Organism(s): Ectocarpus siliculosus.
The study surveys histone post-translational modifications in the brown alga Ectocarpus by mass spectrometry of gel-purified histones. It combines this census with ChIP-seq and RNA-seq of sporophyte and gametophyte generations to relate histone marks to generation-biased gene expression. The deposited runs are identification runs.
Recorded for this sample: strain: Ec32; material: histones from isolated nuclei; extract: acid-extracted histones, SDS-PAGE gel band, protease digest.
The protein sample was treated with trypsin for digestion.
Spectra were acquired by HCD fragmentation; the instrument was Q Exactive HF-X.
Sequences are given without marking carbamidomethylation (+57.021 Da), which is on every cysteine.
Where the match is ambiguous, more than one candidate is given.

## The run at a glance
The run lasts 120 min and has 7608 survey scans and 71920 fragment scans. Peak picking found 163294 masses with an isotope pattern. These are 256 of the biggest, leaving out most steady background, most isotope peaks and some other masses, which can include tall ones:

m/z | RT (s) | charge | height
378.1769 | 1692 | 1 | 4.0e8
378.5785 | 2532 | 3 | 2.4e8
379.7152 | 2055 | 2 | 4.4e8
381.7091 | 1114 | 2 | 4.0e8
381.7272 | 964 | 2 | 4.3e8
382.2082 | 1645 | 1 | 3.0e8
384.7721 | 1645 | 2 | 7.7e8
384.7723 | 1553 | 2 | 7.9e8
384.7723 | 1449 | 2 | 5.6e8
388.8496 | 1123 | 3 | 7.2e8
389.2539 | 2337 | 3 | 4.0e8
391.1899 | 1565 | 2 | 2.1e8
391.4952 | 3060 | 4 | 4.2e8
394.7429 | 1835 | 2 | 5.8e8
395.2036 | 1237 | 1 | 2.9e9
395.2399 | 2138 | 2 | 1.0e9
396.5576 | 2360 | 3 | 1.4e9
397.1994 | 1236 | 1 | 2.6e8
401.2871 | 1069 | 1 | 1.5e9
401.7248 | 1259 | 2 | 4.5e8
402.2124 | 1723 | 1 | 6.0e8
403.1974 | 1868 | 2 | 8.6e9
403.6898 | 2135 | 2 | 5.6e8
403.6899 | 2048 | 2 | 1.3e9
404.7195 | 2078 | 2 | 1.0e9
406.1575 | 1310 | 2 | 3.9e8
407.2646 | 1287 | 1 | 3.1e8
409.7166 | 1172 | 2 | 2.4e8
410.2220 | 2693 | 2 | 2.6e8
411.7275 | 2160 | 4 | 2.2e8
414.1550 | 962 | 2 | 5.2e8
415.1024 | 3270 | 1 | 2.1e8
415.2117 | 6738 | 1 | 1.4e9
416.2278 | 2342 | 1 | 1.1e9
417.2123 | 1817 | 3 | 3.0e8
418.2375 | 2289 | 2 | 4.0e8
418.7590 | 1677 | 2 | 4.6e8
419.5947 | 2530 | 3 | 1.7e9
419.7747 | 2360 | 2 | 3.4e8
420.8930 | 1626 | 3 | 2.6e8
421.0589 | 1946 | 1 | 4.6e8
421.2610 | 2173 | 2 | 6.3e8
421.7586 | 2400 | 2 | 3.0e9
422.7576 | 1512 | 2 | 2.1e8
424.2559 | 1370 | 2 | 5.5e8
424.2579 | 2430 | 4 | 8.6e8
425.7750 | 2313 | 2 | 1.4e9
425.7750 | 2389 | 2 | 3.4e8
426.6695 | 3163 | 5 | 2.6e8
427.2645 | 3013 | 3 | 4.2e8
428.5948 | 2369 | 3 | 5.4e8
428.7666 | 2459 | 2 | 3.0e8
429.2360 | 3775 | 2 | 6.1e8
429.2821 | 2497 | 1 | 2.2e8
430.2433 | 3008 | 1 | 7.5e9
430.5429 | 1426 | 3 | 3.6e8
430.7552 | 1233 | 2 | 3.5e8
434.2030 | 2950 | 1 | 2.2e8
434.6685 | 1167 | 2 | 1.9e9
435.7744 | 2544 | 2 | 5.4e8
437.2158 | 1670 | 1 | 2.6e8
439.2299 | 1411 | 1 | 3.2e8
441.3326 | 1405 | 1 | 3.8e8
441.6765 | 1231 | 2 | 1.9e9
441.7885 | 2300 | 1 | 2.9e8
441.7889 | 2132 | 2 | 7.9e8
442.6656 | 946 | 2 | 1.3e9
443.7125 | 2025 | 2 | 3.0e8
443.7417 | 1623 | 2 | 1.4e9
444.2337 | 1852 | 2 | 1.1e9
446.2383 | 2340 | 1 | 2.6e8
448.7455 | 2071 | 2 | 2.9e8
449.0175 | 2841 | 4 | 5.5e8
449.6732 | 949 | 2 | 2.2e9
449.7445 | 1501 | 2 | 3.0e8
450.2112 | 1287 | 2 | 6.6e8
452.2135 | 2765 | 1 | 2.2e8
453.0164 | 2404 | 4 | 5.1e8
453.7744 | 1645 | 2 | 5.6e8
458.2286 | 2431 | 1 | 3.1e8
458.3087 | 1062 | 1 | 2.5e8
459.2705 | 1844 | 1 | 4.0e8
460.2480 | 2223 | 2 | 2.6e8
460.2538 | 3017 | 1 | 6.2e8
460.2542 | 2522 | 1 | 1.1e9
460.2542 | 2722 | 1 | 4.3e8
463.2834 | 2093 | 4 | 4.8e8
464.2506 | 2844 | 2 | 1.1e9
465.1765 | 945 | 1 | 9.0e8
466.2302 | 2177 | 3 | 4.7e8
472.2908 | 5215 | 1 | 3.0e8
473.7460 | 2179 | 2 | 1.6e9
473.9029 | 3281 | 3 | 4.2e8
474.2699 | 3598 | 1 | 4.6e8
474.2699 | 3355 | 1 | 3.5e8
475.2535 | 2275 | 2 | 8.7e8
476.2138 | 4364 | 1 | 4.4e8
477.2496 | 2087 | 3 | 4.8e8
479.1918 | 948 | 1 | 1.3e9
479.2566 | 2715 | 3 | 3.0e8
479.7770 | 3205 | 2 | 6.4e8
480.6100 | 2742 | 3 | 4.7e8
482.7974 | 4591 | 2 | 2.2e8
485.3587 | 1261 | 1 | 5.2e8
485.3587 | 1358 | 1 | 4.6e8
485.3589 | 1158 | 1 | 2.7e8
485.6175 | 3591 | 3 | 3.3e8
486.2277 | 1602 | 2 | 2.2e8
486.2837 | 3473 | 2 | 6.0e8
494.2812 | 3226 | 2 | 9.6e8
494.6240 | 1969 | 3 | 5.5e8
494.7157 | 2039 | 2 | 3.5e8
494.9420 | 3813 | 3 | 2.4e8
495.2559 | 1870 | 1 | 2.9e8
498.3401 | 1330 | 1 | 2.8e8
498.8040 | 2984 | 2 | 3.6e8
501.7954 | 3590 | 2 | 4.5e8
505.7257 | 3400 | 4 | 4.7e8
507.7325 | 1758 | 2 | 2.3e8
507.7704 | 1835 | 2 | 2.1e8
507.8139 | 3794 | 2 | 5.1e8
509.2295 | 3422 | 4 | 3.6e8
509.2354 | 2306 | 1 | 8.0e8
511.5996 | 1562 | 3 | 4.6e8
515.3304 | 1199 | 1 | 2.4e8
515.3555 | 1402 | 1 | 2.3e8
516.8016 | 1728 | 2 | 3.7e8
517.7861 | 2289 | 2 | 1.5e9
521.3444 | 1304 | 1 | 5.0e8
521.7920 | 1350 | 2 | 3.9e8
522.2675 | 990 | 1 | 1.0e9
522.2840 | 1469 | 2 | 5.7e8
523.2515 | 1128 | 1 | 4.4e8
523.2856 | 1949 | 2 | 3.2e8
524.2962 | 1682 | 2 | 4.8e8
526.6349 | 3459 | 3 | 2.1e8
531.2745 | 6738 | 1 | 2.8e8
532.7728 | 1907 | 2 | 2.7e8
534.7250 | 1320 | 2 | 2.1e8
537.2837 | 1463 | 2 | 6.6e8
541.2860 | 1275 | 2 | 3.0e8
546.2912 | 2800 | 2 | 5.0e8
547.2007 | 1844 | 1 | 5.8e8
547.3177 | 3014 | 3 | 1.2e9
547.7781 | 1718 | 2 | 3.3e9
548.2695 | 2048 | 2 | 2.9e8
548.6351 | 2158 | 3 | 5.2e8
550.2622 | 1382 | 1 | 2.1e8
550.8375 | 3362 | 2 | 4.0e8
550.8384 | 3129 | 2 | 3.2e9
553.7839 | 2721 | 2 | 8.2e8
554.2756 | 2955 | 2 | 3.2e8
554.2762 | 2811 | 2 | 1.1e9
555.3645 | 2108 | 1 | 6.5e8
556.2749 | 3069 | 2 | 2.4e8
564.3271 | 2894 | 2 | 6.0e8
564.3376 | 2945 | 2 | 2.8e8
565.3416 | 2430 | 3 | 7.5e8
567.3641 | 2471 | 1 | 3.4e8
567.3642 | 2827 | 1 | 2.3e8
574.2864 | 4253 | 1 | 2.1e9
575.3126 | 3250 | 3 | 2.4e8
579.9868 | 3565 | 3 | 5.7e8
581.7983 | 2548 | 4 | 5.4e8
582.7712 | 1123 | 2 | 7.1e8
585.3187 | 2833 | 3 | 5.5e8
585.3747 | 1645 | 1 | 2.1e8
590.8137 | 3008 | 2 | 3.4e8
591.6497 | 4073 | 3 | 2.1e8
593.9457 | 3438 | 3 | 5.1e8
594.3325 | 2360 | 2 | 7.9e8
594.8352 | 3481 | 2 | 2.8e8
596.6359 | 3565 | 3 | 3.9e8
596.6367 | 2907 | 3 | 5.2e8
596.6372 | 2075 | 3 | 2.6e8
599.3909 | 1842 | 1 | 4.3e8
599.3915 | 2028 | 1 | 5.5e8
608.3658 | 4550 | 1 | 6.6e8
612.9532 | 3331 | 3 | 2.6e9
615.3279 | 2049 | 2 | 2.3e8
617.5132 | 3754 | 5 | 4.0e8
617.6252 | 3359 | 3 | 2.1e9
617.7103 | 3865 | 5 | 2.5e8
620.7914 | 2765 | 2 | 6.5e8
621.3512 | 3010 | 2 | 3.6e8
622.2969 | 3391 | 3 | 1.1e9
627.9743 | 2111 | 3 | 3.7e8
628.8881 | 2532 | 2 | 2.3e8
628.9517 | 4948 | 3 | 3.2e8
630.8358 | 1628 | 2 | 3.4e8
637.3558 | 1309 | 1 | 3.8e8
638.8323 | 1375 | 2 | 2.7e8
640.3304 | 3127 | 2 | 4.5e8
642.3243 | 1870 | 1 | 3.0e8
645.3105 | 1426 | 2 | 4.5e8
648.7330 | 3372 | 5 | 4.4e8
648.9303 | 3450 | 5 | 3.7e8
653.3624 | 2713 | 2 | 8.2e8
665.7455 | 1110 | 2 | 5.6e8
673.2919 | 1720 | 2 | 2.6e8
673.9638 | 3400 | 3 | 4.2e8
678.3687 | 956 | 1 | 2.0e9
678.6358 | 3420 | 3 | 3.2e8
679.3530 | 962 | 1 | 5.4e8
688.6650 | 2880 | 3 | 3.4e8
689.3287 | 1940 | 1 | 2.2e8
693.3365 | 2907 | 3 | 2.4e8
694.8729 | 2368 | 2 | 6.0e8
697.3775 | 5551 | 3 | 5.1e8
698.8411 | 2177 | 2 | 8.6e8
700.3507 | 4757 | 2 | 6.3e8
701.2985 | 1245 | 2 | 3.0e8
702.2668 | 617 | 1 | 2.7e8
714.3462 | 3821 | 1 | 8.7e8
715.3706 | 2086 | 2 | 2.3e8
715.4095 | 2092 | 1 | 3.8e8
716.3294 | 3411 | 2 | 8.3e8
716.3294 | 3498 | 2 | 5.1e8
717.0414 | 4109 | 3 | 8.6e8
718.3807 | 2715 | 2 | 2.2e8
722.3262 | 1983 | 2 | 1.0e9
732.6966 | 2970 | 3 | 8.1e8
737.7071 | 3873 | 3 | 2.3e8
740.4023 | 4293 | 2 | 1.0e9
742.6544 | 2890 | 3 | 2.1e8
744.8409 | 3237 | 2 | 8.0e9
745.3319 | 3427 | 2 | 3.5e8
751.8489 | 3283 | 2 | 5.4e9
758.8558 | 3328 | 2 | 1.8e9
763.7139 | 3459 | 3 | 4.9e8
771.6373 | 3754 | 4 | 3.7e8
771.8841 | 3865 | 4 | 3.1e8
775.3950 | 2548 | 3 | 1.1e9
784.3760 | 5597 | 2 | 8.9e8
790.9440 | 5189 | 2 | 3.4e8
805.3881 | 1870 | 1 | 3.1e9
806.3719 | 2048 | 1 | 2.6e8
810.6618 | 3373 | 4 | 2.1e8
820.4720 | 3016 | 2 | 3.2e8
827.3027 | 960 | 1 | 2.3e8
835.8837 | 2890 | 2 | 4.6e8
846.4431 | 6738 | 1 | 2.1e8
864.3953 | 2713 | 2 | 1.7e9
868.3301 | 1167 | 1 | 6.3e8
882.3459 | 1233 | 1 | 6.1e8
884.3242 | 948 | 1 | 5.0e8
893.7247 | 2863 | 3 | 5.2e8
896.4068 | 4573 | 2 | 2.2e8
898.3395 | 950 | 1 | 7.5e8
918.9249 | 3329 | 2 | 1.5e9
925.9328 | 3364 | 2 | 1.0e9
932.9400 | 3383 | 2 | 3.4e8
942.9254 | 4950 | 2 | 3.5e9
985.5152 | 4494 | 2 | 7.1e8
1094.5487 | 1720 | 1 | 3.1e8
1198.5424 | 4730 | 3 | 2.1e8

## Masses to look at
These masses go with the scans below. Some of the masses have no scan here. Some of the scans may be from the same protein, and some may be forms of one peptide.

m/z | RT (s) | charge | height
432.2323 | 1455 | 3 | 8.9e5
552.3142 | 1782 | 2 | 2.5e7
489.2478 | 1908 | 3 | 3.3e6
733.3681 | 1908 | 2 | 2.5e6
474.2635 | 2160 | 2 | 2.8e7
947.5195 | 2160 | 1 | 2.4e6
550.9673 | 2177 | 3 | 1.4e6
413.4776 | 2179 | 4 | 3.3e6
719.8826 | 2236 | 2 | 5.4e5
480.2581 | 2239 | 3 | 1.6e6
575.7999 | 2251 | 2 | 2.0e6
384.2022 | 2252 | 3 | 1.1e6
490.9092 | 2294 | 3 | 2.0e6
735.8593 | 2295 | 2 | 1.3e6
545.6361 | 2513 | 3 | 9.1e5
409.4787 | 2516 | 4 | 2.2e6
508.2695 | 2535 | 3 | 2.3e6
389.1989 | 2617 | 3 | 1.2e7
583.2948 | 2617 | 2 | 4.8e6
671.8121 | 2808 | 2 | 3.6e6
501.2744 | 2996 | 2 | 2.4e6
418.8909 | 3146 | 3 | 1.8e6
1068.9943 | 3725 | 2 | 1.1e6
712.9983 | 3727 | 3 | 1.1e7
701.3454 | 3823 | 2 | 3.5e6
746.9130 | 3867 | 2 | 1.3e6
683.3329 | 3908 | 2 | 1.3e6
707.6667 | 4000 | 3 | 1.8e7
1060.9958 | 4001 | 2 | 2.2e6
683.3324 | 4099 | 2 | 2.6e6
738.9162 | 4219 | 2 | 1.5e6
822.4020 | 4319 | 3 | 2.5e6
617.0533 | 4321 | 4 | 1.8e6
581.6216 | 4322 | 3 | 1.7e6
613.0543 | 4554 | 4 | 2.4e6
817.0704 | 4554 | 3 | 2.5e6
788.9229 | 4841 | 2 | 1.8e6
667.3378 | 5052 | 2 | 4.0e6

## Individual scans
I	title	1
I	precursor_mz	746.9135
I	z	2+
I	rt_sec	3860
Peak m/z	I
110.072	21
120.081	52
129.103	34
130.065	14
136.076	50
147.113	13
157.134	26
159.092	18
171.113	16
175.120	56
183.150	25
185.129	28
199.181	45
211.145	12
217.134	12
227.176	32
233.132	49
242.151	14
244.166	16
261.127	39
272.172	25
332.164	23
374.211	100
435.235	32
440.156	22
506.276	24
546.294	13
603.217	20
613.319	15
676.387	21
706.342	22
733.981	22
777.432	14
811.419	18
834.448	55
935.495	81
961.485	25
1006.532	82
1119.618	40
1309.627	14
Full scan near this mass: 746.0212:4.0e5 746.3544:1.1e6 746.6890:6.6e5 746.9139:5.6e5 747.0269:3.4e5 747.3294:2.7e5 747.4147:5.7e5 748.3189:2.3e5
Call: LIM(+15.99)IATGTGIAPYR
Confidence: near certain
Marked peaks: {"136.076": "imm. Y", "157.134": "internal-IA-CO", "171.113": "internal-GI", "175.120": "y1", "185.129": "internal-IA", "199.181": "a2", "227.176": "b2", "233.132": "internal-IM(+15.99)-CO", "242.151": "internal-GIA", "261.127": "internal-IM(+15.99)", "332.164": "internal-M(+15.99)IA", "374.211": "b3", "435.235": "y3", "506.276": "y4", "777.432": "y7", "834.448": "y8", "935.495": "y9", "1006.532": "y10", "1119.618": "y11"}

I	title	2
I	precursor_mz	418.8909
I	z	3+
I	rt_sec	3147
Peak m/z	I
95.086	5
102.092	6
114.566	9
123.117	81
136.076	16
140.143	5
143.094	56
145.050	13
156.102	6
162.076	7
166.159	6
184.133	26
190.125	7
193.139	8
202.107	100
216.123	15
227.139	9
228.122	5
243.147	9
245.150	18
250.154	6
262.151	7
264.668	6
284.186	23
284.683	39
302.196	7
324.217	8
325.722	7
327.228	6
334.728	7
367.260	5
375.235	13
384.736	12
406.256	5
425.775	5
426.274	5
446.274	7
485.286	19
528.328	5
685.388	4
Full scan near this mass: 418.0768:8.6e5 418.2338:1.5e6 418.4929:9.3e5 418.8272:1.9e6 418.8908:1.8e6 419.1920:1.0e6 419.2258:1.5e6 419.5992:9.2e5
Call: NFRLDYALSR
Confidence: toss-up
Marked peaks: {"136.076": "imm. Y", "262.151": "y2", "375.235": "y3", "446.274": "y4"}

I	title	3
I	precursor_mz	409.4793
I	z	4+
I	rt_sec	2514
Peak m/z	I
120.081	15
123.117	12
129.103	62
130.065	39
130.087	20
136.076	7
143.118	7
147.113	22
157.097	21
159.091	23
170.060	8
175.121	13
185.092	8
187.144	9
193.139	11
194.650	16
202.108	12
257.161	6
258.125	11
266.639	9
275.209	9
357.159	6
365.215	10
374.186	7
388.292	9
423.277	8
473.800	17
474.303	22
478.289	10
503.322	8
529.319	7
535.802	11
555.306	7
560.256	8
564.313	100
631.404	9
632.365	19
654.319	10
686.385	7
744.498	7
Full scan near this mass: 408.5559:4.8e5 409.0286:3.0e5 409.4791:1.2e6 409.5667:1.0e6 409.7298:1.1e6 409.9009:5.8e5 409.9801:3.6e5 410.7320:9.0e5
Call: KMNWETTLKDLKK
Confidence: near certain
Marked peaks: {"129.103": "y1-H2O", "130.087": "y1-NH3", "147.113": "y1", "159.091": "imm. W", "194.650": "y3²⁺", "275.209": "y2", "357.159": "b3-NH3", "374.186": "b3", "388.292": "y3", "423.277": "y7²⁺", "473.800": "y8²⁺", "503.322": "y4", "529.319": "y9-H2O²⁺", "744.498": "y6"}

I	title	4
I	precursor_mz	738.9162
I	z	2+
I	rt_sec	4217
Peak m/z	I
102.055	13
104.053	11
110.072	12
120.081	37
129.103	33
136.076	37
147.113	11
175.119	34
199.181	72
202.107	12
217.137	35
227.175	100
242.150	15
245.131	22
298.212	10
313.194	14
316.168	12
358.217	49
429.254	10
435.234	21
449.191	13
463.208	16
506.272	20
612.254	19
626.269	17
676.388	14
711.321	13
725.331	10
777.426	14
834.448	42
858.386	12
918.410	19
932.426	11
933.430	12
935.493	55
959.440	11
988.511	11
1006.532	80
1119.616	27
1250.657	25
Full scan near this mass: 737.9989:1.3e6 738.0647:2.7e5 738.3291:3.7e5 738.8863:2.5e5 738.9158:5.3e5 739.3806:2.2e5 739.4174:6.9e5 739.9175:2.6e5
Relative to scan 1, this peptide measures about 15.99 Da lighter. Recurring here: scan 1's y1, y3, y4, y7, y8, y9, y10 and y11. Shifted by that mass: scan 1's b3 to 358.217.
Call: LIMIATGTGIAPYR
Confidence: near certain
Marked peaks: {"104.053": "imm. M", "136.076": "imm. Y", "175.119": "y1", "199.181": "a2", "217.137": "internal-IM-CO", "227.175": "b2", "242.150": "internal-GIA", "245.131": "internal-IM", "316.168": "internal-MIA", "358.217": "b3", "429.254": "internal-IMIA", "435.234": "y3", "506.272": "y4", "777.426": "y7", "834.448": "y8", "935.493": "y9", "1006.532": "y10", "1119.616": "y11", "1250.657": "y12"}

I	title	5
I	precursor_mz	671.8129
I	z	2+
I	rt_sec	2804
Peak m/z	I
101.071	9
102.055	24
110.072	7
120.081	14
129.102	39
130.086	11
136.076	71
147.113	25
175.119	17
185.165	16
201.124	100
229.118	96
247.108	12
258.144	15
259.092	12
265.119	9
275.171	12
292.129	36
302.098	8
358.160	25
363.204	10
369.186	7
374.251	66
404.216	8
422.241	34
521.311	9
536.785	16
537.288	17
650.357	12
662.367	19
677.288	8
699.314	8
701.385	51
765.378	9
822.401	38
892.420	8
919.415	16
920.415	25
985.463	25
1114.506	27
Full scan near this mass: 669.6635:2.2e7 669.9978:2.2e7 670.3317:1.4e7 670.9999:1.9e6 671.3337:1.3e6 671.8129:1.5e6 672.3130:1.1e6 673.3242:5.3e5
Call: VEEYGDEVFQK
Confidence: near certain
Marked peaks: {"101.071": "imm. Q", "102.055": "imm. E", "120.081": "imm. F", "129.102": "y1-H2O", "130.086": "y1-NH3", "136.076": "imm. Y", "147.113": "y1", "201.124": "a2", "229.118": "b2", "258.144": "y2-NH3", "259.092": "internal-EE", "275.171": "y2", "302.098": "internal-GDE", "358.160": "b3", "422.241": "y3", "521.311": "y4", "650.357": "y5", "765.378": "y6", "822.401": "y7", "985.463": "y8", "1114.506": "y9"}

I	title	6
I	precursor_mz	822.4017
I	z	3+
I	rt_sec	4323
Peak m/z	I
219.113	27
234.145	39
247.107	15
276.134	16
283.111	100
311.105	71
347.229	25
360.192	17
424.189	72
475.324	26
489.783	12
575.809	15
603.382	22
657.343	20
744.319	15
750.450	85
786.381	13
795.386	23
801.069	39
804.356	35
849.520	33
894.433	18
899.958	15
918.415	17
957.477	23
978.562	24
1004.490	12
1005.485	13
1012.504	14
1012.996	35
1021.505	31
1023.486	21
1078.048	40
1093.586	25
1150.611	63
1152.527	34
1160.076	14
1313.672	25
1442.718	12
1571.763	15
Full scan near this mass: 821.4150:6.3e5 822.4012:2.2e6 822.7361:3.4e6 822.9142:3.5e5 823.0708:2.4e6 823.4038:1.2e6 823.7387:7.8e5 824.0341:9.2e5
Call: M(+15.99)YIQDKVEEYGDEVFQKLSK
Confidence: near certain
Marked peaks: {"234.145": "y2", "247.107": "b2-CH4SO", "276.134": "internal-FQ", "283.111": "a2", "311.105": "b2", "347.229": "y3", "360.192": "b3-CH4SO", "424.189": "b3", "475.324": "y4", "489.783": "y8²⁺", "575.809": "y10²⁺", "603.382": "y5", "657.343": "y11²⁺", "744.319": "b12²⁺", "750.450": "y6", "786.381": "y13²⁺", "801.069": "precursor-CH4SO³⁺", "849.520": "y7", "894.433": "b7", "899.958": "y15²⁺", "957.477": "y16²⁺", "978.562": "y8", "1012.504": "y17-H2O²⁺", "1012.996": "y17-NH3²⁺", "1021.505": "y17²⁺", "1023.486": "b8", "1078.048": "y18²⁺", "1093.586": "y9", "1150.611": "y10", "1152.527": "b9", "1313.672": "y11", "1442.718": "y12", "1571.763": "y13"}

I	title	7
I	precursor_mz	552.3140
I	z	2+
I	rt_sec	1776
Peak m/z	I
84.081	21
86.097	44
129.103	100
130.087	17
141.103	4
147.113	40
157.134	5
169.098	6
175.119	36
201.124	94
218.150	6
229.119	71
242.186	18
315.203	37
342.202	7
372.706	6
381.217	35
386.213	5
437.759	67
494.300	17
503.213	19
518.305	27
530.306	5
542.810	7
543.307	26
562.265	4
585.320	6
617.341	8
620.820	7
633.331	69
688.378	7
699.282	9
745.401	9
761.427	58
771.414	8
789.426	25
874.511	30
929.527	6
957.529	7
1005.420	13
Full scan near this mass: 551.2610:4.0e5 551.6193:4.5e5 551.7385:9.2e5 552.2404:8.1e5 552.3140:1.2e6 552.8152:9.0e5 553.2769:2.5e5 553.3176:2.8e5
Call: RLFAEATPAK
Confidence: near certain
Marked peaks: {"84.081": "imm. K-NH3", "86.097": "imm. L/I", "129.103": "y1-H2O", "130.087": "y1-NH3", "147.113": "y1", "201.124": "y2-NH3", "218.150": "y2", "315.203": "y3", "386.213": "b7-H2O²⁺", "543.307": "precursor-H2O²⁺", "617.341": "b5", "688.378": "b6", "761.427": "a7", "771.414": "b7-H2O", "789.426": "b7"}

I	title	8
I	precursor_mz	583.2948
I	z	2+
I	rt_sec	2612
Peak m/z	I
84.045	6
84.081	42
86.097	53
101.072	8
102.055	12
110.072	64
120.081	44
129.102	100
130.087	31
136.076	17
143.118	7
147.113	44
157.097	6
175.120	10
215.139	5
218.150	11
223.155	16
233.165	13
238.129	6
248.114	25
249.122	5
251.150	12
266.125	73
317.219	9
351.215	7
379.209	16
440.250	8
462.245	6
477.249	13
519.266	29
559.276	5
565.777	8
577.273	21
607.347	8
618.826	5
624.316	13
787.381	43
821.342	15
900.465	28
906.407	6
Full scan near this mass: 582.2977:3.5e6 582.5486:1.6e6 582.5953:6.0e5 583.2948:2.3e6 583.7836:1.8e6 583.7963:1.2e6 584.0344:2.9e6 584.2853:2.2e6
Call: GAHIYFCGLK
Confidence: near certain
Marked peaks: {"84.081": "imm. K-NH3", "86.097": "imm. L/I", "101.072": "a2", "110.072": "imm. H", "120.081": "imm. F", "129.102": "y1-H2O", "130.087": "y1-NH3", "136.076": "imm. Y", "147.113": "y1", "223.155": "internal-HI-CO", "238.129": "a3", "248.114": "b3-H2O", "251.150": "internal-HI", "266.125": "b3", "317.219": "y3", "351.215": "a4", "379.209": "b4", "477.249": "y4", "519.266": "y8²⁺", "624.316": "y5", "787.381": "y6", "900.465": "y7"}

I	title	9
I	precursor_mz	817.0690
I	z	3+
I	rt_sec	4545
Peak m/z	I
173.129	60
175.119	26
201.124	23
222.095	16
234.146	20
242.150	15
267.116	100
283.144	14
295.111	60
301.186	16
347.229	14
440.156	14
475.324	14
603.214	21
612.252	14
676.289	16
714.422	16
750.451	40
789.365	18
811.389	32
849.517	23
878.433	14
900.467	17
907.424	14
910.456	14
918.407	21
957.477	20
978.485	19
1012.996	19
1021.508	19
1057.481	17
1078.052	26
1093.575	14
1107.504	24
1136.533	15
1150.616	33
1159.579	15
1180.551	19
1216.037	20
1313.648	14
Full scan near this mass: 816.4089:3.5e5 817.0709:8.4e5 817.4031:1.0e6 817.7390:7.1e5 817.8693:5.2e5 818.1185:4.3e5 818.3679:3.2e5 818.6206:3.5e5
Compared with scan 6, this peptide measures about 16.00 Da lighter. Shared peaks include that scan's y4, y6, y7, y9, y10, y16²⁺, y17²⁺ and y18²⁺. Shifted by that mass: scan 6's b2 to 295.111, b7 to 878.433, b9 to 1136.533.
Call: MYIQDKVEEYGDEVFQKLSK
Confidence: near certain
Marked peaks: {"173.129": "internal-LS-CO", "201.124": "internal-LS", "234.146": "y2", "242.150": "internal-IQ", "267.116": "a2", "295.111": "b2", "347.229": "y3", "475.324": "y4", "750.451": "y6", "811.389": "precursor-NH3³⁺", "849.517": "y7", "878.433": "b7", "957.477": "y16²⁺", "1012.996": "y17-NH3²⁺", "1021.508": "y17²⁺", "1078.052": "y18²⁺", "1093.575": "y9", "1136.533": "b9", "1150.616": "y10", "1159.579": "y19²⁺"}

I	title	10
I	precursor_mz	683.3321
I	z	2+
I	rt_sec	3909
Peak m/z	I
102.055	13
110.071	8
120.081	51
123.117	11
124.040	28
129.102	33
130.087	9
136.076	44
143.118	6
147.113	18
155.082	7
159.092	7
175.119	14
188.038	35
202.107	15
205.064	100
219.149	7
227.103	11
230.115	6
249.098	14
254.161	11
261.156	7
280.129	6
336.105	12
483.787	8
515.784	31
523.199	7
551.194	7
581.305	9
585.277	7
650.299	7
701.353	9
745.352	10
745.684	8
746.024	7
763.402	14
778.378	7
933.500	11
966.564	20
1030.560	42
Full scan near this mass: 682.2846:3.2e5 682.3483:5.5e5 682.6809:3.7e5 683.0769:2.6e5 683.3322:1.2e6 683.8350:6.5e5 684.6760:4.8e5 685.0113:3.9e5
Call: GM(+15.99)MPGILNM(+15.99)LEK
Confidence: very likely
Marked peaks: {"102.055": "imm. E", "129.102": "y1-H2O", "130.087": "y1-NH3", "147.113": "y1", "205.064": "b2", "336.105": "b3", "483.787": "y9-CH4SO²⁺", "515.784": "y9²⁺", "581.305": "y10²⁺", "763.402": "y6", "933.500": "y8", "966.564": "y9-CH4SO", "1030.560": "y9"}

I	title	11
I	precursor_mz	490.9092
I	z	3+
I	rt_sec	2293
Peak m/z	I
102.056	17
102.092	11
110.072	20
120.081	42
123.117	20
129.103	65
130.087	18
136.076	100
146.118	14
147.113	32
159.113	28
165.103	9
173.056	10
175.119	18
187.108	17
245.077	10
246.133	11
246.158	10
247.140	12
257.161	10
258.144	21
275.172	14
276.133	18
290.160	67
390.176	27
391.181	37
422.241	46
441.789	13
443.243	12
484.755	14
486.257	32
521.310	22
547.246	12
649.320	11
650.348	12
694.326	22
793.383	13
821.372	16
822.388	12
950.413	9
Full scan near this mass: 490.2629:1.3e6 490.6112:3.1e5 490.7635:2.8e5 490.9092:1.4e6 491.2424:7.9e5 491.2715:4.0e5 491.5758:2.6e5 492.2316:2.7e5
Relative to scan 5, this peptide measures about 128.09 Da heavier. The peaks in common include that scan's y1, y2, y3, y4 and y5. Shifted by that mass: scan 5's b3 to 486.257 (b4 here).
Call: KVEEYGDEVFQK
Confidence: near certain
Marked peaks: {"102.056": "imm. E", "120.081": "imm. F", "129.103": "y1-H2O", "130.087": "y1-NH3", "136.076": "imm. Y", "147.113": "y1", "173.056": "internal-GD", "245.077": "internal-DE", "257.161": "y2-H2O", "258.144": "y2-NH3", "275.172": "y2", "276.133": "internal-FQ", "422.241": "y3", "486.257": "b4", "521.310": "y4", "649.320": "b5", "650.348": "y5", "821.372": "b7", "950.413": "b8"}

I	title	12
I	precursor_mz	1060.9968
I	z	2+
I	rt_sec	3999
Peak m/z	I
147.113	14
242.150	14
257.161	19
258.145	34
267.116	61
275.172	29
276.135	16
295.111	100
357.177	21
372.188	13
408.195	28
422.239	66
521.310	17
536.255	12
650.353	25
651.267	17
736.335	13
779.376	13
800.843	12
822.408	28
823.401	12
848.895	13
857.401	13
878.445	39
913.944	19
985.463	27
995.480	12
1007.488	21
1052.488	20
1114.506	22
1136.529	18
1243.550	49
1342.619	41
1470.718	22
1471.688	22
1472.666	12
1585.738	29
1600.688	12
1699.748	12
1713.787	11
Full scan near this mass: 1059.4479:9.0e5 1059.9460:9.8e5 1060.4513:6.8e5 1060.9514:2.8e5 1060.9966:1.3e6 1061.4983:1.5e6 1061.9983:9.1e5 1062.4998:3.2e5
Relative to scan 9, the neutral mass is about 328.21 Da lighter. Recurring here: scan 9's b2, b7 and b9. Shifted by that mass, divided by the ion's charge: scan 9's y4 to 147.113 (y1 here), y6 to 422.239 (y3 here), y7 to 521.310 (y4 here), y17²⁺ to 857.401 (y14²⁺ here), y18²⁺ to 913.944 (y15²⁺ here).
Call: MYIQDKVEEYGDEVFQK
Confidence: near certain
Marked peaks: {"147.113": "y1", "242.150": "internal-IQ", "257.161": "y2-H2O", "258.145": "y2-NH3", "267.116": "a2", "275.172": "y2", "276.135": "internal-FQ", "295.111": "b2", "357.177": "internal-IQD", "372.188": "internal-QDK", "408.195": "b3", "422.239": "y3", "521.310": "y4", "536.255": "b4", "650.353": "y5", "779.376": "b6", "800.843": "b13²⁺", "848.895": "y14-NH3²⁺", "857.401": "y14²⁺", "878.445": "b7", "913.944": "y15²⁺", "985.463": "y8", "995.480": "y16²⁺", "1007.488": "b8", "1052.488": "precursor-NH3²⁺", "1114.506": "y9", "1136.529": "b9", "1243.550": "y10", "1342.619": "y11", "1470.718": "y12", "1585.738": "y13", "1600.688": "b13", "1699.748": "b14", "1713.787": "y14"}

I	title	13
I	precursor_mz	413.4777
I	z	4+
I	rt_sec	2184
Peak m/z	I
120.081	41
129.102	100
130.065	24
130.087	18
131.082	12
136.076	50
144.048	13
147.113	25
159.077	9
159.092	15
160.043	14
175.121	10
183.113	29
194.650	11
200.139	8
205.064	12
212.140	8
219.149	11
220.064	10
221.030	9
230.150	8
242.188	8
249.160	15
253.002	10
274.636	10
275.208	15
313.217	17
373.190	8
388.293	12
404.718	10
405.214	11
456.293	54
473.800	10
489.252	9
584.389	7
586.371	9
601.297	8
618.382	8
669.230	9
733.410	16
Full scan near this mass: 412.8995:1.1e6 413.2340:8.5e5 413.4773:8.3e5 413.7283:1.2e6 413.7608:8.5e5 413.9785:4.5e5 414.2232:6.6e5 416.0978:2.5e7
Against scan 3, the neutral mass is about 15.99 Da heavier. Recurring here: that scan's y1, y2, y3, y3²⁺ and y8²⁺.
Call: KM(+15.99)NWETTLKDLKK
Confidence: very likely
Marked peaks: {"129.102": "y1-H2O", "130.087": "y1-NH3", "147.113": "y1", "159.092": "imm. W", "194.650": "y3²⁺", "212.140": "b2-CH4SO", "275.208": "y2", "388.293": "y3", "473.800": "y8²⁺"}

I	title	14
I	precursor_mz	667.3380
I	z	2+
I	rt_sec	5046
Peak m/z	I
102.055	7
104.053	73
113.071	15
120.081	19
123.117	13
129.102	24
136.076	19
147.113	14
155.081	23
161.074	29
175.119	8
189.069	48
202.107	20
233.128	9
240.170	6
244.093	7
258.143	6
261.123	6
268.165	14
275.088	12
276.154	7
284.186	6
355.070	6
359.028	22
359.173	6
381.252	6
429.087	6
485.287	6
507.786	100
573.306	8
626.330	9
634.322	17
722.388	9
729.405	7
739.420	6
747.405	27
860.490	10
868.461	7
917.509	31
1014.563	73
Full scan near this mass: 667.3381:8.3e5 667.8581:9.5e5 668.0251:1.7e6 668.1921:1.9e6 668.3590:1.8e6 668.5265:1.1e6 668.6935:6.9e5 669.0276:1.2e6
Call: GMMPGILNMLEK
Confidence: near certain
Marked peaks: {"102.055": "imm. E", "104.053": "imm. M", "129.102": "y1-H2O", "147.113": "y1", "155.081": "internal-PG", "161.074": "a2", "189.069": "b2", "258.143": "y2-H2O", "268.165": "internal-PGI", "276.154": "y2", "359.173": "internal-LNM", "381.252": "internal-PGIL", "507.786": "y9²⁺", "573.306": "y10²⁺", "626.330": "internal-PGILNM", "634.322": "y5", "747.405": "y6", "860.490": "y7", "917.509": "y8", "1014.563": "y9"}

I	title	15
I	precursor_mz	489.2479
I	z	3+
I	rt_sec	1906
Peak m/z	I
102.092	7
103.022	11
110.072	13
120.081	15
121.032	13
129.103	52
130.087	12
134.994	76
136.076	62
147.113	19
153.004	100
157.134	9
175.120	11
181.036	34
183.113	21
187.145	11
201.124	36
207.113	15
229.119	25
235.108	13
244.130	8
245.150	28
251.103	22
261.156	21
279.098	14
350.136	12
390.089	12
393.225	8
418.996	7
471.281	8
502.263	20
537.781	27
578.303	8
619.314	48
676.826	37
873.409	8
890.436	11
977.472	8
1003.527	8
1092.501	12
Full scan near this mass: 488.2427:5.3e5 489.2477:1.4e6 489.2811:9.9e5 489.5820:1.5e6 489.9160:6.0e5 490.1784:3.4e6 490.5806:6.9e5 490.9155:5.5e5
Call: LDYALSREQENK
Confidence: near certain
Marked peaks: {"129.103": "y1-H2O", "130.087": "y1-NH3", "136.076": "imm. Y", "147.113": "y1", "201.124": "a2", "229.119": "b2", "244.130": "y2-NH3", "261.156": "y2", "350.136": "internal-DYA", "502.263": "y8²⁺", "537.781": "y9²⁺", "619.314": "y10²⁺", "676.826": "y11²⁺", "873.409": "y7-NH3", "890.436": "y7", "1003.527": "y8"}

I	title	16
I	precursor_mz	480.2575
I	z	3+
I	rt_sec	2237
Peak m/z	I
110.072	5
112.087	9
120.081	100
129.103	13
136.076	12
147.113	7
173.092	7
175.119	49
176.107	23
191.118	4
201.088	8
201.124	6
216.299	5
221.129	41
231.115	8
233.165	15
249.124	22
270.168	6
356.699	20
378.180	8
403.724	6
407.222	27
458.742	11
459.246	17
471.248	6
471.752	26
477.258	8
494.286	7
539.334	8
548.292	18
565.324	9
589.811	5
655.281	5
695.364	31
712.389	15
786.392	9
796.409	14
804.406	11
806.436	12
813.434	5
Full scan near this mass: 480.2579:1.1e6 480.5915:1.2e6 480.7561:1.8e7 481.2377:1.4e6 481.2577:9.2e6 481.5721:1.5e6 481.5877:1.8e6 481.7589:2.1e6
Call: LFAEATPAKEAYK
Confidence: very likely
Marked peaks: {"120.081": "imm. F", "129.103": "y1-H2O", "136.076": "imm. Y", "147.113": "y1", "233.165": "a2", "403.724": "y7²⁺", "589.811": "y11²⁺", "806.436": "y7"}

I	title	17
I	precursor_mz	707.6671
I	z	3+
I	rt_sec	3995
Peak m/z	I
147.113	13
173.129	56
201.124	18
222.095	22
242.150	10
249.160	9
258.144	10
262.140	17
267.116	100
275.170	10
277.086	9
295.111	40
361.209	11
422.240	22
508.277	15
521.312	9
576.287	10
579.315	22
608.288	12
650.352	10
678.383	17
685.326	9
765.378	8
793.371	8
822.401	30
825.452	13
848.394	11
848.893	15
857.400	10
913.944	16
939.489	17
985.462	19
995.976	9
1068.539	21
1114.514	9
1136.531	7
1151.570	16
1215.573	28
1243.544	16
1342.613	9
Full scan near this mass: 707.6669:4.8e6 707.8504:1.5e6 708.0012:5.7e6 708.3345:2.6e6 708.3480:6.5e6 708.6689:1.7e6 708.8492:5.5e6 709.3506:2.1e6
Same neutral mass as scan 12, at another charge and at about the same time. Shared peaks include that scan's y4, y5, y8, y9, y10, y11, y14²⁺ and y15²⁺.
Call: MYIQDKVEEYGDEVFQK
Confidence: near certain
Marked peaks: {"147.113": "y1", "242.150": "internal-IQ", "258.144": "y2-NH3", "267.116": "a2", "275.170": "y2", "295.111": "b2", "422.240": "y3", "521.312": "y4", "650.352": "y5", "765.378": "y6", "793.371": "y13²⁺", "822.401": "y7", "848.394": "y14-H2O²⁺", "848.893": "y14-NH3²⁺", "857.400": "y14²⁺", "913.944": "y15²⁺", "985.462": "y8", "1114.514": "y9", "1136.531": "b9", "1243.544": "y10", "1342.613": "y11"}
Likely co-fragmented peptide: TVM(+15.99)ENFVAFVDK (2+), giving b2 201.124, y2 262.140, y3 361.209, y4 508.277, y5 579.315, y6 678.383, y7 825.452, y8 939.489, y9 1068.539, y10 1215.573

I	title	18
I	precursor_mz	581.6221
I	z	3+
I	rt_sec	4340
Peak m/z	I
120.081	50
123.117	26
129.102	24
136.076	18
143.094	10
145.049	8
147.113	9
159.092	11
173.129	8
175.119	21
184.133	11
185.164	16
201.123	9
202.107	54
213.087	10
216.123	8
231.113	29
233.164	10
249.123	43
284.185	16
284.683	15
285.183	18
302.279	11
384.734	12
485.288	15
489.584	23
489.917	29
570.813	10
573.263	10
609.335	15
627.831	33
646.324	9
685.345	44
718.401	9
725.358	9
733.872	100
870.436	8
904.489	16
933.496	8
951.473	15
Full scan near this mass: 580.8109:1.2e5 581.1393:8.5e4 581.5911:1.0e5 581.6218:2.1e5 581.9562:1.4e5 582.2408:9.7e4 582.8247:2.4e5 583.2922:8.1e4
Call: EFPDNFRLDYALSR
Confidence: very likely
Marked peaks: {"120.081": "imm. F", "136.076": "imm. Y", "173.129": "internal-LS-CO", "175.119": "y1", "201.123": "internal-LS", "213.087": "internal-PD", "249.123": "a2", "489.584": "y12³⁺", "489.917": "y12³⁺ 13C", "570.813": "y9²⁺", "609.335": "y5", "627.831": "y10²⁺", "685.345": "y11²⁺", "725.358": "y12-NH3²⁺", "733.872": "y12²⁺"}

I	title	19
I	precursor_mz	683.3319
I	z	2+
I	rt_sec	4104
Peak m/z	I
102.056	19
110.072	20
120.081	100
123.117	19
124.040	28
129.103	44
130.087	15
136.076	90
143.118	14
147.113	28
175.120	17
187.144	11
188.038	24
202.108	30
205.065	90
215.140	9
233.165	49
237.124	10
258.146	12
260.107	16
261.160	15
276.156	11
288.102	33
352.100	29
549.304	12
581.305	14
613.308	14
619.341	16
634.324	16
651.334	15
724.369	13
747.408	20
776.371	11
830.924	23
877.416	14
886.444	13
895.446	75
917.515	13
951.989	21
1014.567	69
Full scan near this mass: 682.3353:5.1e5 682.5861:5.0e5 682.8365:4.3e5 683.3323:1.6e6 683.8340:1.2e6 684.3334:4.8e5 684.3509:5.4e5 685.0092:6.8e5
Same precursor as scan 10, but 3 min later. A modification may sit on another residue here, which would move the fragments between the two sites. Shared peaks include scan 10's b2, y1 and y10²⁺.
Call: GM(+15.99)M(+15.99)PGILNMLEK
Confidence: near certain
Marked peaks: {"102.056": "imm. E", "129.103": "y1-H2O", "130.087": "y1-NH3", "147.113": "y1", "205.065": "b2", "258.146": "y2-H2O", "276.156": "y2", "288.102": "b3-CH4SO", "352.100": "b3", "549.304": "y10-CH4SO²⁺", "581.305": "y10²⁺", "634.324": "y5", "651.334": "precursor-CH4SO²⁺", "747.408": "y6", "917.515": "y8", "1014.567": "y9"}

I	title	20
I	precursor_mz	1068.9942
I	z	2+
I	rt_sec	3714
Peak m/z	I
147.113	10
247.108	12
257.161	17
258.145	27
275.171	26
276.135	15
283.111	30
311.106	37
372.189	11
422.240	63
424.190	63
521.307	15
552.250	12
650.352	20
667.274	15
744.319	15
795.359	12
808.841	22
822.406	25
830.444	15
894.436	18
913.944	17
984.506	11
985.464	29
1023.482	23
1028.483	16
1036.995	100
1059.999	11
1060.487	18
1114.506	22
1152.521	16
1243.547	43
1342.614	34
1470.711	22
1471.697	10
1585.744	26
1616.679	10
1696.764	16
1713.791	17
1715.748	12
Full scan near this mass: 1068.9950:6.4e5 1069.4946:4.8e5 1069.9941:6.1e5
Relative to scan 17, the neutral mass is about 15.99 Da heavier. Shared peaks include scan 17's y4, y5, y7, y8, y9, y10, y11 and y15²⁺. Moved by the same mass: that scan's b2 to 311.106, b9 to 1152.521.
Call: M(+15.99)YIQDKVEEYGDEVFQK
Confidence: near certain
Marked peaks: {"147.113": "y1", "247.108": "b2-CH4SO", "257.161": "y2-H2O", "258.145": "y2-NH3", "275.171": "y2", "276.135": "internal-FQ", "283.111": "a2", "311.106": "b2", "372.189": "internal-QDK", "422.240": "y3", "424.190": "b3", "521.307": "y4", "552.250": "b4", "650.352": "y5", "667.274": "b5", "744.319": "b12²⁺", "808.841": "b13²⁺", "822.406": "y7", "830.444": "b7-CH4SO", "894.436": "b7", "913.944": "y15²⁺", "985.464": "y8", "1023.482": "b8", "1036.995": "precursor-CH4SO²⁺", "1060.487": "precursor-NH3²⁺", "1114.506": "y9", "1152.521": "b9", "1243.547": "y10", "1342.614": "y11", "1470.711": "y12", "1585.744": "y13", "1616.679": "b13", "1696.764": "y14-NH3", "1713.791": "y14", "1715.748": "b14"}

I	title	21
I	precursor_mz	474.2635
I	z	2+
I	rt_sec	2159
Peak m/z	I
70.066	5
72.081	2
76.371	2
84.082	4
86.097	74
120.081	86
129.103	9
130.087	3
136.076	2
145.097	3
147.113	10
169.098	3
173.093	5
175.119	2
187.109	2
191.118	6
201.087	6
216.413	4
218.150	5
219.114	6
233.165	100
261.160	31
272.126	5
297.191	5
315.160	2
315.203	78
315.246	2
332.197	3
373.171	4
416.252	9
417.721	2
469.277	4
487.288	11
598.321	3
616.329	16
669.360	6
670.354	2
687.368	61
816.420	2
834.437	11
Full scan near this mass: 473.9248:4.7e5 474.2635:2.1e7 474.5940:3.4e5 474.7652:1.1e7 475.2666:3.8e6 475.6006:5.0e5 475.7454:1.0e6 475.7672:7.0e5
Against scan 7, the neutral mass is about 156.10 Da lighter. Recurring here: that scan's y1, y2 and y3.
Call: LFAEATPAK
Confidence: near certain
Marked peaks: {"70.066": "imm. P", "84.082": "imm. K-NH3", "86.097": "imm. L/I", "120.081": "imm. F", "129.103": "y1-H2O", "130.087": "y1-NH3", "145.097": "internal-AT-CO", "147.113": "y1", "169.098": "internal-PA", "173.093": "internal-AT", "191.118": "internal-FA-CO", "201.087": "internal-AE", "218.150": "y2", "219.114": "internal-FA", "233.165": "a2", "261.160": "b2", "272.126": "internal-AEA", "297.191": "y3-H2O", "315.203": "y3", "332.197": "b3", "373.171": "internal-AEAT", "416.252": "y4", "417.721": "y8²⁺", "469.277": "y5-H2O", "487.288": "y5", "598.321": "y6-H2O", "616.329": "y6", "669.360": "y7-H2O", "687.368": "y7", "816.420": "y8-H2O", "834.437": "y8"}

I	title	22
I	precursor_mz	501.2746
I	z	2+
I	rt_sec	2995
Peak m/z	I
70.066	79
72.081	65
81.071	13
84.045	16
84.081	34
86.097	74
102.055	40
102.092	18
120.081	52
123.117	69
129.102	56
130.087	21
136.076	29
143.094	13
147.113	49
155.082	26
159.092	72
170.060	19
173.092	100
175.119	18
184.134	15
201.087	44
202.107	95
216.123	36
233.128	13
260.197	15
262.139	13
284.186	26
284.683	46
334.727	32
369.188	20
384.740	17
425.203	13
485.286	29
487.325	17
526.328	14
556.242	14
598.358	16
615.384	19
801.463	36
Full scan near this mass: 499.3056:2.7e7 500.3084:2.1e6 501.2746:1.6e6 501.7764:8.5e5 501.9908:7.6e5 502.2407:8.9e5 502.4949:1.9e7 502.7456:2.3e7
Call: AEWQQVLK
Confidence: near certain
Marked peaks: {"72.081": "imm. V", "84.045": "imm. E-H2O", "84.081": "imm. K-NH3", "86.097": "imm. L/I", "102.055": "imm. E", "129.102": "y1-H2O", "130.087": "y1-NH3", "147.113": "y1", "159.092": "imm. W", "173.092": "a2", "201.087": "b2", "260.197": "y2", "487.325": "y4", "598.358": "y5-NH3", "615.384": "y5", "801.463": "y6"}

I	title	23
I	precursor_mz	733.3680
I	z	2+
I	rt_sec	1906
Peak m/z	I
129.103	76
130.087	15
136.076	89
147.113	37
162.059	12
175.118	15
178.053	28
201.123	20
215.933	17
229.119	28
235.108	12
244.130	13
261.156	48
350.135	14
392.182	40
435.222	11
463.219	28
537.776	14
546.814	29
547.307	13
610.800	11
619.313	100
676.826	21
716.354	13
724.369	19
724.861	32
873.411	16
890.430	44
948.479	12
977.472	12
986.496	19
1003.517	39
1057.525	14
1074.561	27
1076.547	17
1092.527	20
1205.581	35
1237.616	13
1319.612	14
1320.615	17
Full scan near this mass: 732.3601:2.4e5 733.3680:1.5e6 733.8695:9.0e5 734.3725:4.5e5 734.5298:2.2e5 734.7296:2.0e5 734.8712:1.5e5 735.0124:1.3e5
The same neutral mass as scan 15, at another charge and at about the same time. The peaks in common include scan 15's b2, y1, y2, y7, y8, y9²⁺, y10²⁺ and y11²⁺.
Call: LDYALSREQENK
Confidence: near certain
Marked peaks: {"129.103": "y1-H2O", "130.087": "y1-NH3", "136.076": "imm. Y", "147.113": "y1", "201.123": "a2", "229.119": "b2", "235.108": "internal-YA", "244.130": "y2-NH3", "261.156": "y2", "350.135": "internal-DYA", "392.182": "b3", "435.222": "a4", "463.219": "b4", "537.776": "y9²⁺", "610.800": "y10-NH3²⁺", "619.313": "y10²⁺", "676.826": "y11²⁺", "724.369": "precursor-H2O²⁺", "724.861": "precursor-NH3²⁺", "873.411": "y7-NH3", "890.430": "y7", "948.479": "b8", "986.496": "y8-NH3", "1003.517": "y8", "1057.525": "y9-NH3", "1074.561": "y9", "1076.547": "b9", "1205.581": "b10", "1237.616": "y10"}

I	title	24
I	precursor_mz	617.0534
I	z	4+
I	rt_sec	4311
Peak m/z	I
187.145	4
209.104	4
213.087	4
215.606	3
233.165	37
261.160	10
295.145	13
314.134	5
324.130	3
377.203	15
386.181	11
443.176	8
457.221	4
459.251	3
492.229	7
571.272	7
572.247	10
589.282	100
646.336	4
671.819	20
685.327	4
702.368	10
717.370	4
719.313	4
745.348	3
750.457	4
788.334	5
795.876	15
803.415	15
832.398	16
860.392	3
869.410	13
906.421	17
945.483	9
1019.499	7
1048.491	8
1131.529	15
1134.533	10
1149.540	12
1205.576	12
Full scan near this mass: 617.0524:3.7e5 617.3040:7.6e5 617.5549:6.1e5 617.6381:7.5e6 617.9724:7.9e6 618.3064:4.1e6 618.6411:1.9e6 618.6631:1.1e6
Call: M(+15.99)YIQDKVEEYGDEVFQKLSK
Confidence: toss-up
Marked peaks: {"750.457": "y6", "1134.533": "b9-H2O"}

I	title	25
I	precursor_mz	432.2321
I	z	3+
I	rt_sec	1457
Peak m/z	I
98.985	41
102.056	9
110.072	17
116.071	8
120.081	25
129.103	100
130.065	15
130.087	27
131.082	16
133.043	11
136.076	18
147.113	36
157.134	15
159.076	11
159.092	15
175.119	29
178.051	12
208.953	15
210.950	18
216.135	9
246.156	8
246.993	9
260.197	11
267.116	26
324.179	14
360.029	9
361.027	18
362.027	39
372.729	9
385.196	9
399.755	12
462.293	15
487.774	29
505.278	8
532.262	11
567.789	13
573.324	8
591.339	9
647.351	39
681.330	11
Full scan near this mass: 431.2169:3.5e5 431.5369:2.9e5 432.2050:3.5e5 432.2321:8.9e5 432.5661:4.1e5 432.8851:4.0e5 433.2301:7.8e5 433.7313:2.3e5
Call: KKM(+15.99)NWETTLK
Confidence: very likely
Marked peaks: {"102.056": "imm. E", "129.103": "b2²⁺", "130.087": "y1-NH3", "147.113": "y1", "159.092": "imm. W", "260.197": "y2", "462.293": "y4", "573.324": "y5-H2O", "591.339": "y5"}

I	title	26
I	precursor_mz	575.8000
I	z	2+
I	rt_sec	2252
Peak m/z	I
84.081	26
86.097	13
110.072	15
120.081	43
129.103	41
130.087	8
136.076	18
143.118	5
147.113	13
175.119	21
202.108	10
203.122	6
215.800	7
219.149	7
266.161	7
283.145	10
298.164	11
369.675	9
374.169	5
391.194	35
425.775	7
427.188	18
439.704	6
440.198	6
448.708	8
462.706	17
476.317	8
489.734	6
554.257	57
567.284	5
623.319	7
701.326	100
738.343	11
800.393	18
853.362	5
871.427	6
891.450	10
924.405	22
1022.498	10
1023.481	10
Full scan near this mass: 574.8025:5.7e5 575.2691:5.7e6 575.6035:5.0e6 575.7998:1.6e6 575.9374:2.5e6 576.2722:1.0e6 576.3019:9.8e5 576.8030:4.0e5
Call: KMNWETTLK
Confidence: very likely
Marked peaks: {"84.081": "imm. K-NH3", "86.097": "imm. L/I", "129.103": "y1-H2O", "130.087": "y1-NH3", "147.113": "y1", "567.284": "precursor-NH3²⁺", "891.450": "y7", "1022.498": "y8"}
Likely co-fragmented peptide: HKEEVDDAVFYSER (3+), giving y1 175.119, b2 266.161, y3 391.194, y4 554.257, b5 623.319, y5 701.326, b6 738.343, y6 800.393, y7 871.427, b8 924.405

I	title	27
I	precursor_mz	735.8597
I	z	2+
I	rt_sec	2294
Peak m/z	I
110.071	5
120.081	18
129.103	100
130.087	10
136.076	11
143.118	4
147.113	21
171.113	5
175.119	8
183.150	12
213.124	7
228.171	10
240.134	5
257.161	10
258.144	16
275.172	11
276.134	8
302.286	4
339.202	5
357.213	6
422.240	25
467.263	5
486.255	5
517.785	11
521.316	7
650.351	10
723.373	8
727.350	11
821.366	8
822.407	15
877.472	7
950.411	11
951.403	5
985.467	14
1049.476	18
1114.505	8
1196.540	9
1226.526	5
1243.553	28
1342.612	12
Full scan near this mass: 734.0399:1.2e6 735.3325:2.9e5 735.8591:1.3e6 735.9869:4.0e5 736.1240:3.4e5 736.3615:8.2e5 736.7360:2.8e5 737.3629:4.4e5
The same neutral mass as scan 11, at another charge and at about the same time. Shared peaks include scan 11's b4, b7, b8, y1, y2, y3, y4 and y5.
Call: KVEEYGDEVFQK
Confidence: near certain
Marked peaks: {"120.081": "imm. F", "129.103": "y1-H2O", "130.087": "y1-NH3", "136.076": "imm. Y", "147.113": "y1", "228.171": "b2", "257.161": "y2-H2O", "258.144": "y2-NH3", "275.172": "y2", "276.134": "internal-FQ", "339.202": "b3-H2O", "357.213": "b3", "422.240": "y3", "486.255": "b4", "521.316": "y4", "650.351": "y5", "727.350": "precursor-NH3²⁺", "821.366": "b7", "822.407": "y7", "950.411": "b8", "985.467": "y8", "1049.476": "b9", "1114.505": "y9", "1196.540": "b10", "1226.526": "y10-NH3", "1243.553": "y10", "1342.612": "y11"}

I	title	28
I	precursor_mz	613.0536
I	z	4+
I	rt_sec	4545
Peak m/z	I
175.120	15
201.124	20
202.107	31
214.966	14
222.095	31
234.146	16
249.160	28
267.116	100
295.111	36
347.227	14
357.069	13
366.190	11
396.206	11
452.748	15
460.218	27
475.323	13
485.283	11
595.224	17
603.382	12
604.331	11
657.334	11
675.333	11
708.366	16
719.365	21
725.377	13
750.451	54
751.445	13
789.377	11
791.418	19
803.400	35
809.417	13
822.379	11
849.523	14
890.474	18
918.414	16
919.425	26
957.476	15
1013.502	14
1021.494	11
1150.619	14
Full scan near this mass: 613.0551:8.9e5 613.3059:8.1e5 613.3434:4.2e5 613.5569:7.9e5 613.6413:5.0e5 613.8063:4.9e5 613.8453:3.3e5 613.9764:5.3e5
The same neutral mass as scan 9, at another charge and at about the same time. Shared peaks include scan 9's y2, y3, y4, y6, y7, y10, y16²⁺ and y17²⁺.
Call: MYIQDKVEEYGDEVFQKLSK
Confidence: near certain
Marked peaks: {"234.146": "y2", "267.116": "a2", "295.111": "b2", "347.227": "y3", "475.323": "y4", "603.382": "y5", "657.334": "y11²⁺", "750.451": "y6", "849.523": "y7", "957.476": "y16²⁺", "1021.494": "y17²⁺", "1150.619": "y10"}

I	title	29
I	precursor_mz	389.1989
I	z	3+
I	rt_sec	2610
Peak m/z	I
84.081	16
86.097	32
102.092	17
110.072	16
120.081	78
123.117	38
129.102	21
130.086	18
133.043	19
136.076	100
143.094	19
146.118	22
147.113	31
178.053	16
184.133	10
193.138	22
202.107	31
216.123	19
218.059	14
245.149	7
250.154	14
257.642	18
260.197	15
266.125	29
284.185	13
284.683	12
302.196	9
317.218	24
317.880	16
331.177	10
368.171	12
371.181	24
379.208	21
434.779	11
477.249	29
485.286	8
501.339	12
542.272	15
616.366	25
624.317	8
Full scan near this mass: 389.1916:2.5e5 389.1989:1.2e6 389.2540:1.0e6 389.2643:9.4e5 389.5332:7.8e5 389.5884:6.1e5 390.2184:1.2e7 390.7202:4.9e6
Same neutral mass as scan 8, at another charge and at about the same time. Shared peaks include scan 8's b3, b4, y1, y3, y4 and y5.
Call: GAHIYFCGLK
Confidence: near certain
Marked peaks: {"84.081": "imm. K-NH3", "86.097": "imm. L/I", "110.072": "imm. H", "120.081": "imm. F", "129.102": "y1-H2O", "130.086": "y1-NH3", "133.043": "imm. C(cam)", "136.076": "imm. Y", "147.113": "y1", "218.059": "internal-CG", "260.197": "y2", "266.125": "b3", "317.218": "y3", "379.208": "b4", "477.249": "y4", "542.272": "b5", "624.317": "y5"}

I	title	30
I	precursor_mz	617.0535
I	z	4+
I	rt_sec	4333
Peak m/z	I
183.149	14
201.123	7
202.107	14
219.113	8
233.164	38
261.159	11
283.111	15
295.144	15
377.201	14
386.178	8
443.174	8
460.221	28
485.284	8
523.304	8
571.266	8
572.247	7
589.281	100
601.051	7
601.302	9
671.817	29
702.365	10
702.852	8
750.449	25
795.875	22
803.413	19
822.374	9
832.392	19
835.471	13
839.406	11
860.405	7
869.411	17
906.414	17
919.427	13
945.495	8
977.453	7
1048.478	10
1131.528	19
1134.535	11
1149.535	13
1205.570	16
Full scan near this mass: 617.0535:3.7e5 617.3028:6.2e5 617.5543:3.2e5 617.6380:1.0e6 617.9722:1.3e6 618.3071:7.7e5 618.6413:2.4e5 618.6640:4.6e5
Call: M(+15.99)YIQDKVEEYGDEVFQKLSK
Confidence: toss-up
Marked peaks: {"283.111": "a2", "601.051": "precursor-CH4SO⁴⁺", "601.302": "precursor-CH4SO⁴⁺ 13C", "750.449": "y6", "1134.535": "b9-H2O"}

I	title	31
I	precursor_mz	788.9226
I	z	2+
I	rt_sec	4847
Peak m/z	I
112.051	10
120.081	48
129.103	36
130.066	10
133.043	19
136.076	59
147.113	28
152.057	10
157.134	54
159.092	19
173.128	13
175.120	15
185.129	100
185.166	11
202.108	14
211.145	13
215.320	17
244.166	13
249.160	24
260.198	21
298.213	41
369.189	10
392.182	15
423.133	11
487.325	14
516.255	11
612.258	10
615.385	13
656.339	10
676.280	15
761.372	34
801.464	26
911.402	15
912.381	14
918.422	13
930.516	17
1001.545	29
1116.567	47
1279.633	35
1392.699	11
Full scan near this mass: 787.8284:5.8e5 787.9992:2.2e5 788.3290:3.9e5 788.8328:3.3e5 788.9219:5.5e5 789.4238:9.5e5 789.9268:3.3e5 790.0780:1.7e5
Against scan 22, this peptide measures about 575.30 Da heavier. The peaks in common include that scan's y1, y2, y4, y5 and y6.
Call: ALLYDAEWQQVLK
Confidence: near certain
Marked peaks: {"129.103": "y1-H2O", "136.076": "imm. Y", "147.113": "y1", "157.134": "a2", "159.092": "imm. W", "185.129": "b2", "260.198": "y2", "298.213": "b3", "392.182": "internal-LYD", "487.325": "y4", "615.385": "y5", "801.464": "y6", "1001.545": "y8", "1116.567": "y9", "1279.633": "y10"}

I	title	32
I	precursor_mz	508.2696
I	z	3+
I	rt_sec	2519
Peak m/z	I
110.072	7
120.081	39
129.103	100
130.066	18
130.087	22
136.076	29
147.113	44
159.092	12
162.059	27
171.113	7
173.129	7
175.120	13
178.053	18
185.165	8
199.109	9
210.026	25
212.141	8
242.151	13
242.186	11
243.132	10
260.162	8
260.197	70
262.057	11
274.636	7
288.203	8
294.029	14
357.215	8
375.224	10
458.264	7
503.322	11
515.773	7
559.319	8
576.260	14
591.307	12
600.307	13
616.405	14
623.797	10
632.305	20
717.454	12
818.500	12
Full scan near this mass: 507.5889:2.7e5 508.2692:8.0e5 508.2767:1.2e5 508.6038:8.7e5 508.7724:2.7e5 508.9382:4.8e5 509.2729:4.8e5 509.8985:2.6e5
Call: KM(+15.99)NWETTLKDLK
Confidence: near certain
Marked peaks: {"129.103": "y1-H2O", "130.087": "y1-NH3", "147.113": "y1", "159.092": "imm. W", "212.141": "b2-CH4SO", "242.186": "y2-H2O", "260.197": "y2", "357.215": "y3-H2O", "375.224": "y3", "458.264": "internal-TLKD", "503.322": "y4", "576.260": "b4", "616.405": "y5", "623.797": "b10-NH3²⁺", "632.305": "b10²⁺", "717.454": "y6", "818.500": "y7"}

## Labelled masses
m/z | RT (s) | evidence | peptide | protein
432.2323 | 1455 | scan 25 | KKM(+15.99)NWETTLK | ferredoxin--NADP(+) reductase (D8LCX8)
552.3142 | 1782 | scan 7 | RLFAEATPAK | ferredoxin--NADP(+) reductase (D8LCX8)
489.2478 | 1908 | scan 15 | LDYALSREQENK | ferredoxin--NADP(+) reductase (D8LCX8)
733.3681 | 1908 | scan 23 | LDYALSREQENK | ferredoxin--NADP(+) reductase (D8LCX8)
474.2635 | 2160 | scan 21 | LFAEATPAK | ferredoxin--NADP(+) reductase (D8LCX8)
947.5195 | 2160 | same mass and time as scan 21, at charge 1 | LFAEATPAK | ferredoxin--NADP(+) reductase (D8LCX8)
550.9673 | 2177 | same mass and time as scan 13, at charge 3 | KM(+15.99)NWETTLKDLKK | ferredoxin--NADP(+) reductase (D8LCX8)
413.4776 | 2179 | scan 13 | KM(+15.99)NWETTLKDLKK | ferredoxin--NADP(+) reductase (D8LCX8)
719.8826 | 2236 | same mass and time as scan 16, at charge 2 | LFAEATPAKEAYK | ferredoxin--NADP(+) reductase (D8LCX8)
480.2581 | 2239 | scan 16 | LFAEATPAKEAYK | ferredoxin--NADP(+) reductase (D8LCX8)
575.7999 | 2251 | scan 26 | KMNWETTLK | ferredoxin--NADP(+) reductase (D8LCX8)
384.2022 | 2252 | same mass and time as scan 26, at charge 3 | KMNWETTLK | ferredoxin--NADP(+) reductase (D8LCX8)
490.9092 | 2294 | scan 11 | KVEEYGDEVFQK | ferredoxin--NADP(+) reductase (D8LCX8)
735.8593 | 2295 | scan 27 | KVEEYGDEVFQK | ferredoxin--NADP(+) reductase (D8LCX8)
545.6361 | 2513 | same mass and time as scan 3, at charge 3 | KMNWETTLKDLKK | ferredoxin--NADP(+) reductase (D8LCX8)
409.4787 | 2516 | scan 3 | KMNWETTLKDLKK | ferredoxin--NADP(+) reductase (D8LCX8)
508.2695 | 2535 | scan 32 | KM(+15.99)NWETTLKDLK | ferredoxin--NADP(+) reductase (D8LCX8)
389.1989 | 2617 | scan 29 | GAHIYFCGLK | ferredoxin--NADP(+) reductase (D8LCX8)
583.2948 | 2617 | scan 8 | GAHIYFCGLK | ferredoxin--NADP(+) reductase (D8LCX8)
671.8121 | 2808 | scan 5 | VEEYGDEVFQK | ferredoxin--NADP(+) reductase (D8LCX8)
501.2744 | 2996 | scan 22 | AEWQQVLK | ferredoxin--NADP(+) reductase (D8LCX8)
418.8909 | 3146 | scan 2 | NFRLDYALSR (uncertain) | ferredoxin--NADP(+) reductase (D8LCX8), if the peptide is right
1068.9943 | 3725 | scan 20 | M(+15.99)YIQDKVEEYGDEVFQK | ferredoxin--NADP(+) reductase (D8LCX8)
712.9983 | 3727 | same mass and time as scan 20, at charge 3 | M(+15.99)YIQDKVEEYGDEVFQK | ferredoxin--NADP(+) reductase (D8LCX8)
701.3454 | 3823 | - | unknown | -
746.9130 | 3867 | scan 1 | LIM(+15.99)IATGTGIAPYR | ferredoxin--NADP(+) reductase (D8LCX8)
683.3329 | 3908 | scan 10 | GM(+15.99)MPGILNM(+15.99)LEK | ferredoxin--NADP(+) reductase (D8LCX8)
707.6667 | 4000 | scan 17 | MYIQDKVEEYGDEVFQK | ferredoxin--NADP(+) reductase (D8LCX8)
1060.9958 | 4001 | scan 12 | MYIQDKVEEYGDEVFQK | ferredoxin--NADP(+) reductase (D8LCX8)
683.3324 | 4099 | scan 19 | GM(+15.99)M(+15.99)PGILNMLEK | ferredoxin--NADP(+) reductase (D8LCX8)
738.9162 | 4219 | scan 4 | LIMIATGTGIAPYR | ferredoxin--NADP(+) reductase (D8LCX8)
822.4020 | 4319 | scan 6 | M(+15.99)YIQDKVEEYGDEVFQKLSK | ferredoxin--NADP(+) reductase (D8LCX8)
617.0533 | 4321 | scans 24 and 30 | M(+15.99)YIQDKVEEYGDEVFQKLSK (uncertain) | ferredoxin--NADP(+) reductase (D8LCX8), if the peptide is right
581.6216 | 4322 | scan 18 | EFPDNFRLDYALSR | ferredoxin--NADP(+) reductase (D8LCX8)
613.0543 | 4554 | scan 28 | MYIQDKVEEYGDEVFQKLSK | ferredoxin--NADP(+) reductase (D8LCX8)
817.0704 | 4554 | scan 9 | MYIQDKVEEYGDEVFQKLSK | ferredoxin--NADP(+) reductase (D8LCX8)
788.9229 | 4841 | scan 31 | ALLYDAEWQQVLK | ferredoxin--NADP(+) reductase (D8LCX8)
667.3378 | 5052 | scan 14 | GMMPGILNMLEK | ferredoxin--NADP(+) reductase (D8LCX8)

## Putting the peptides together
- Scans 1, 3, 4, 5, 6, 7, 8, 9, 10, 11, 12, 13, 14, 15, 16, 17, 18, 19, 20, 21, 22, 23, 25, 26, 27, 28, 29, 31 and 32: 18 peptides of ferredoxin--NADP(+) reductase (Esi_0112_0005, D8LCX8). These scans cover residues 236-249, 254-267, 281-312, 317-358 and 363-376 of its 414 residues. Scans 2, 24 and 30 may belong here too.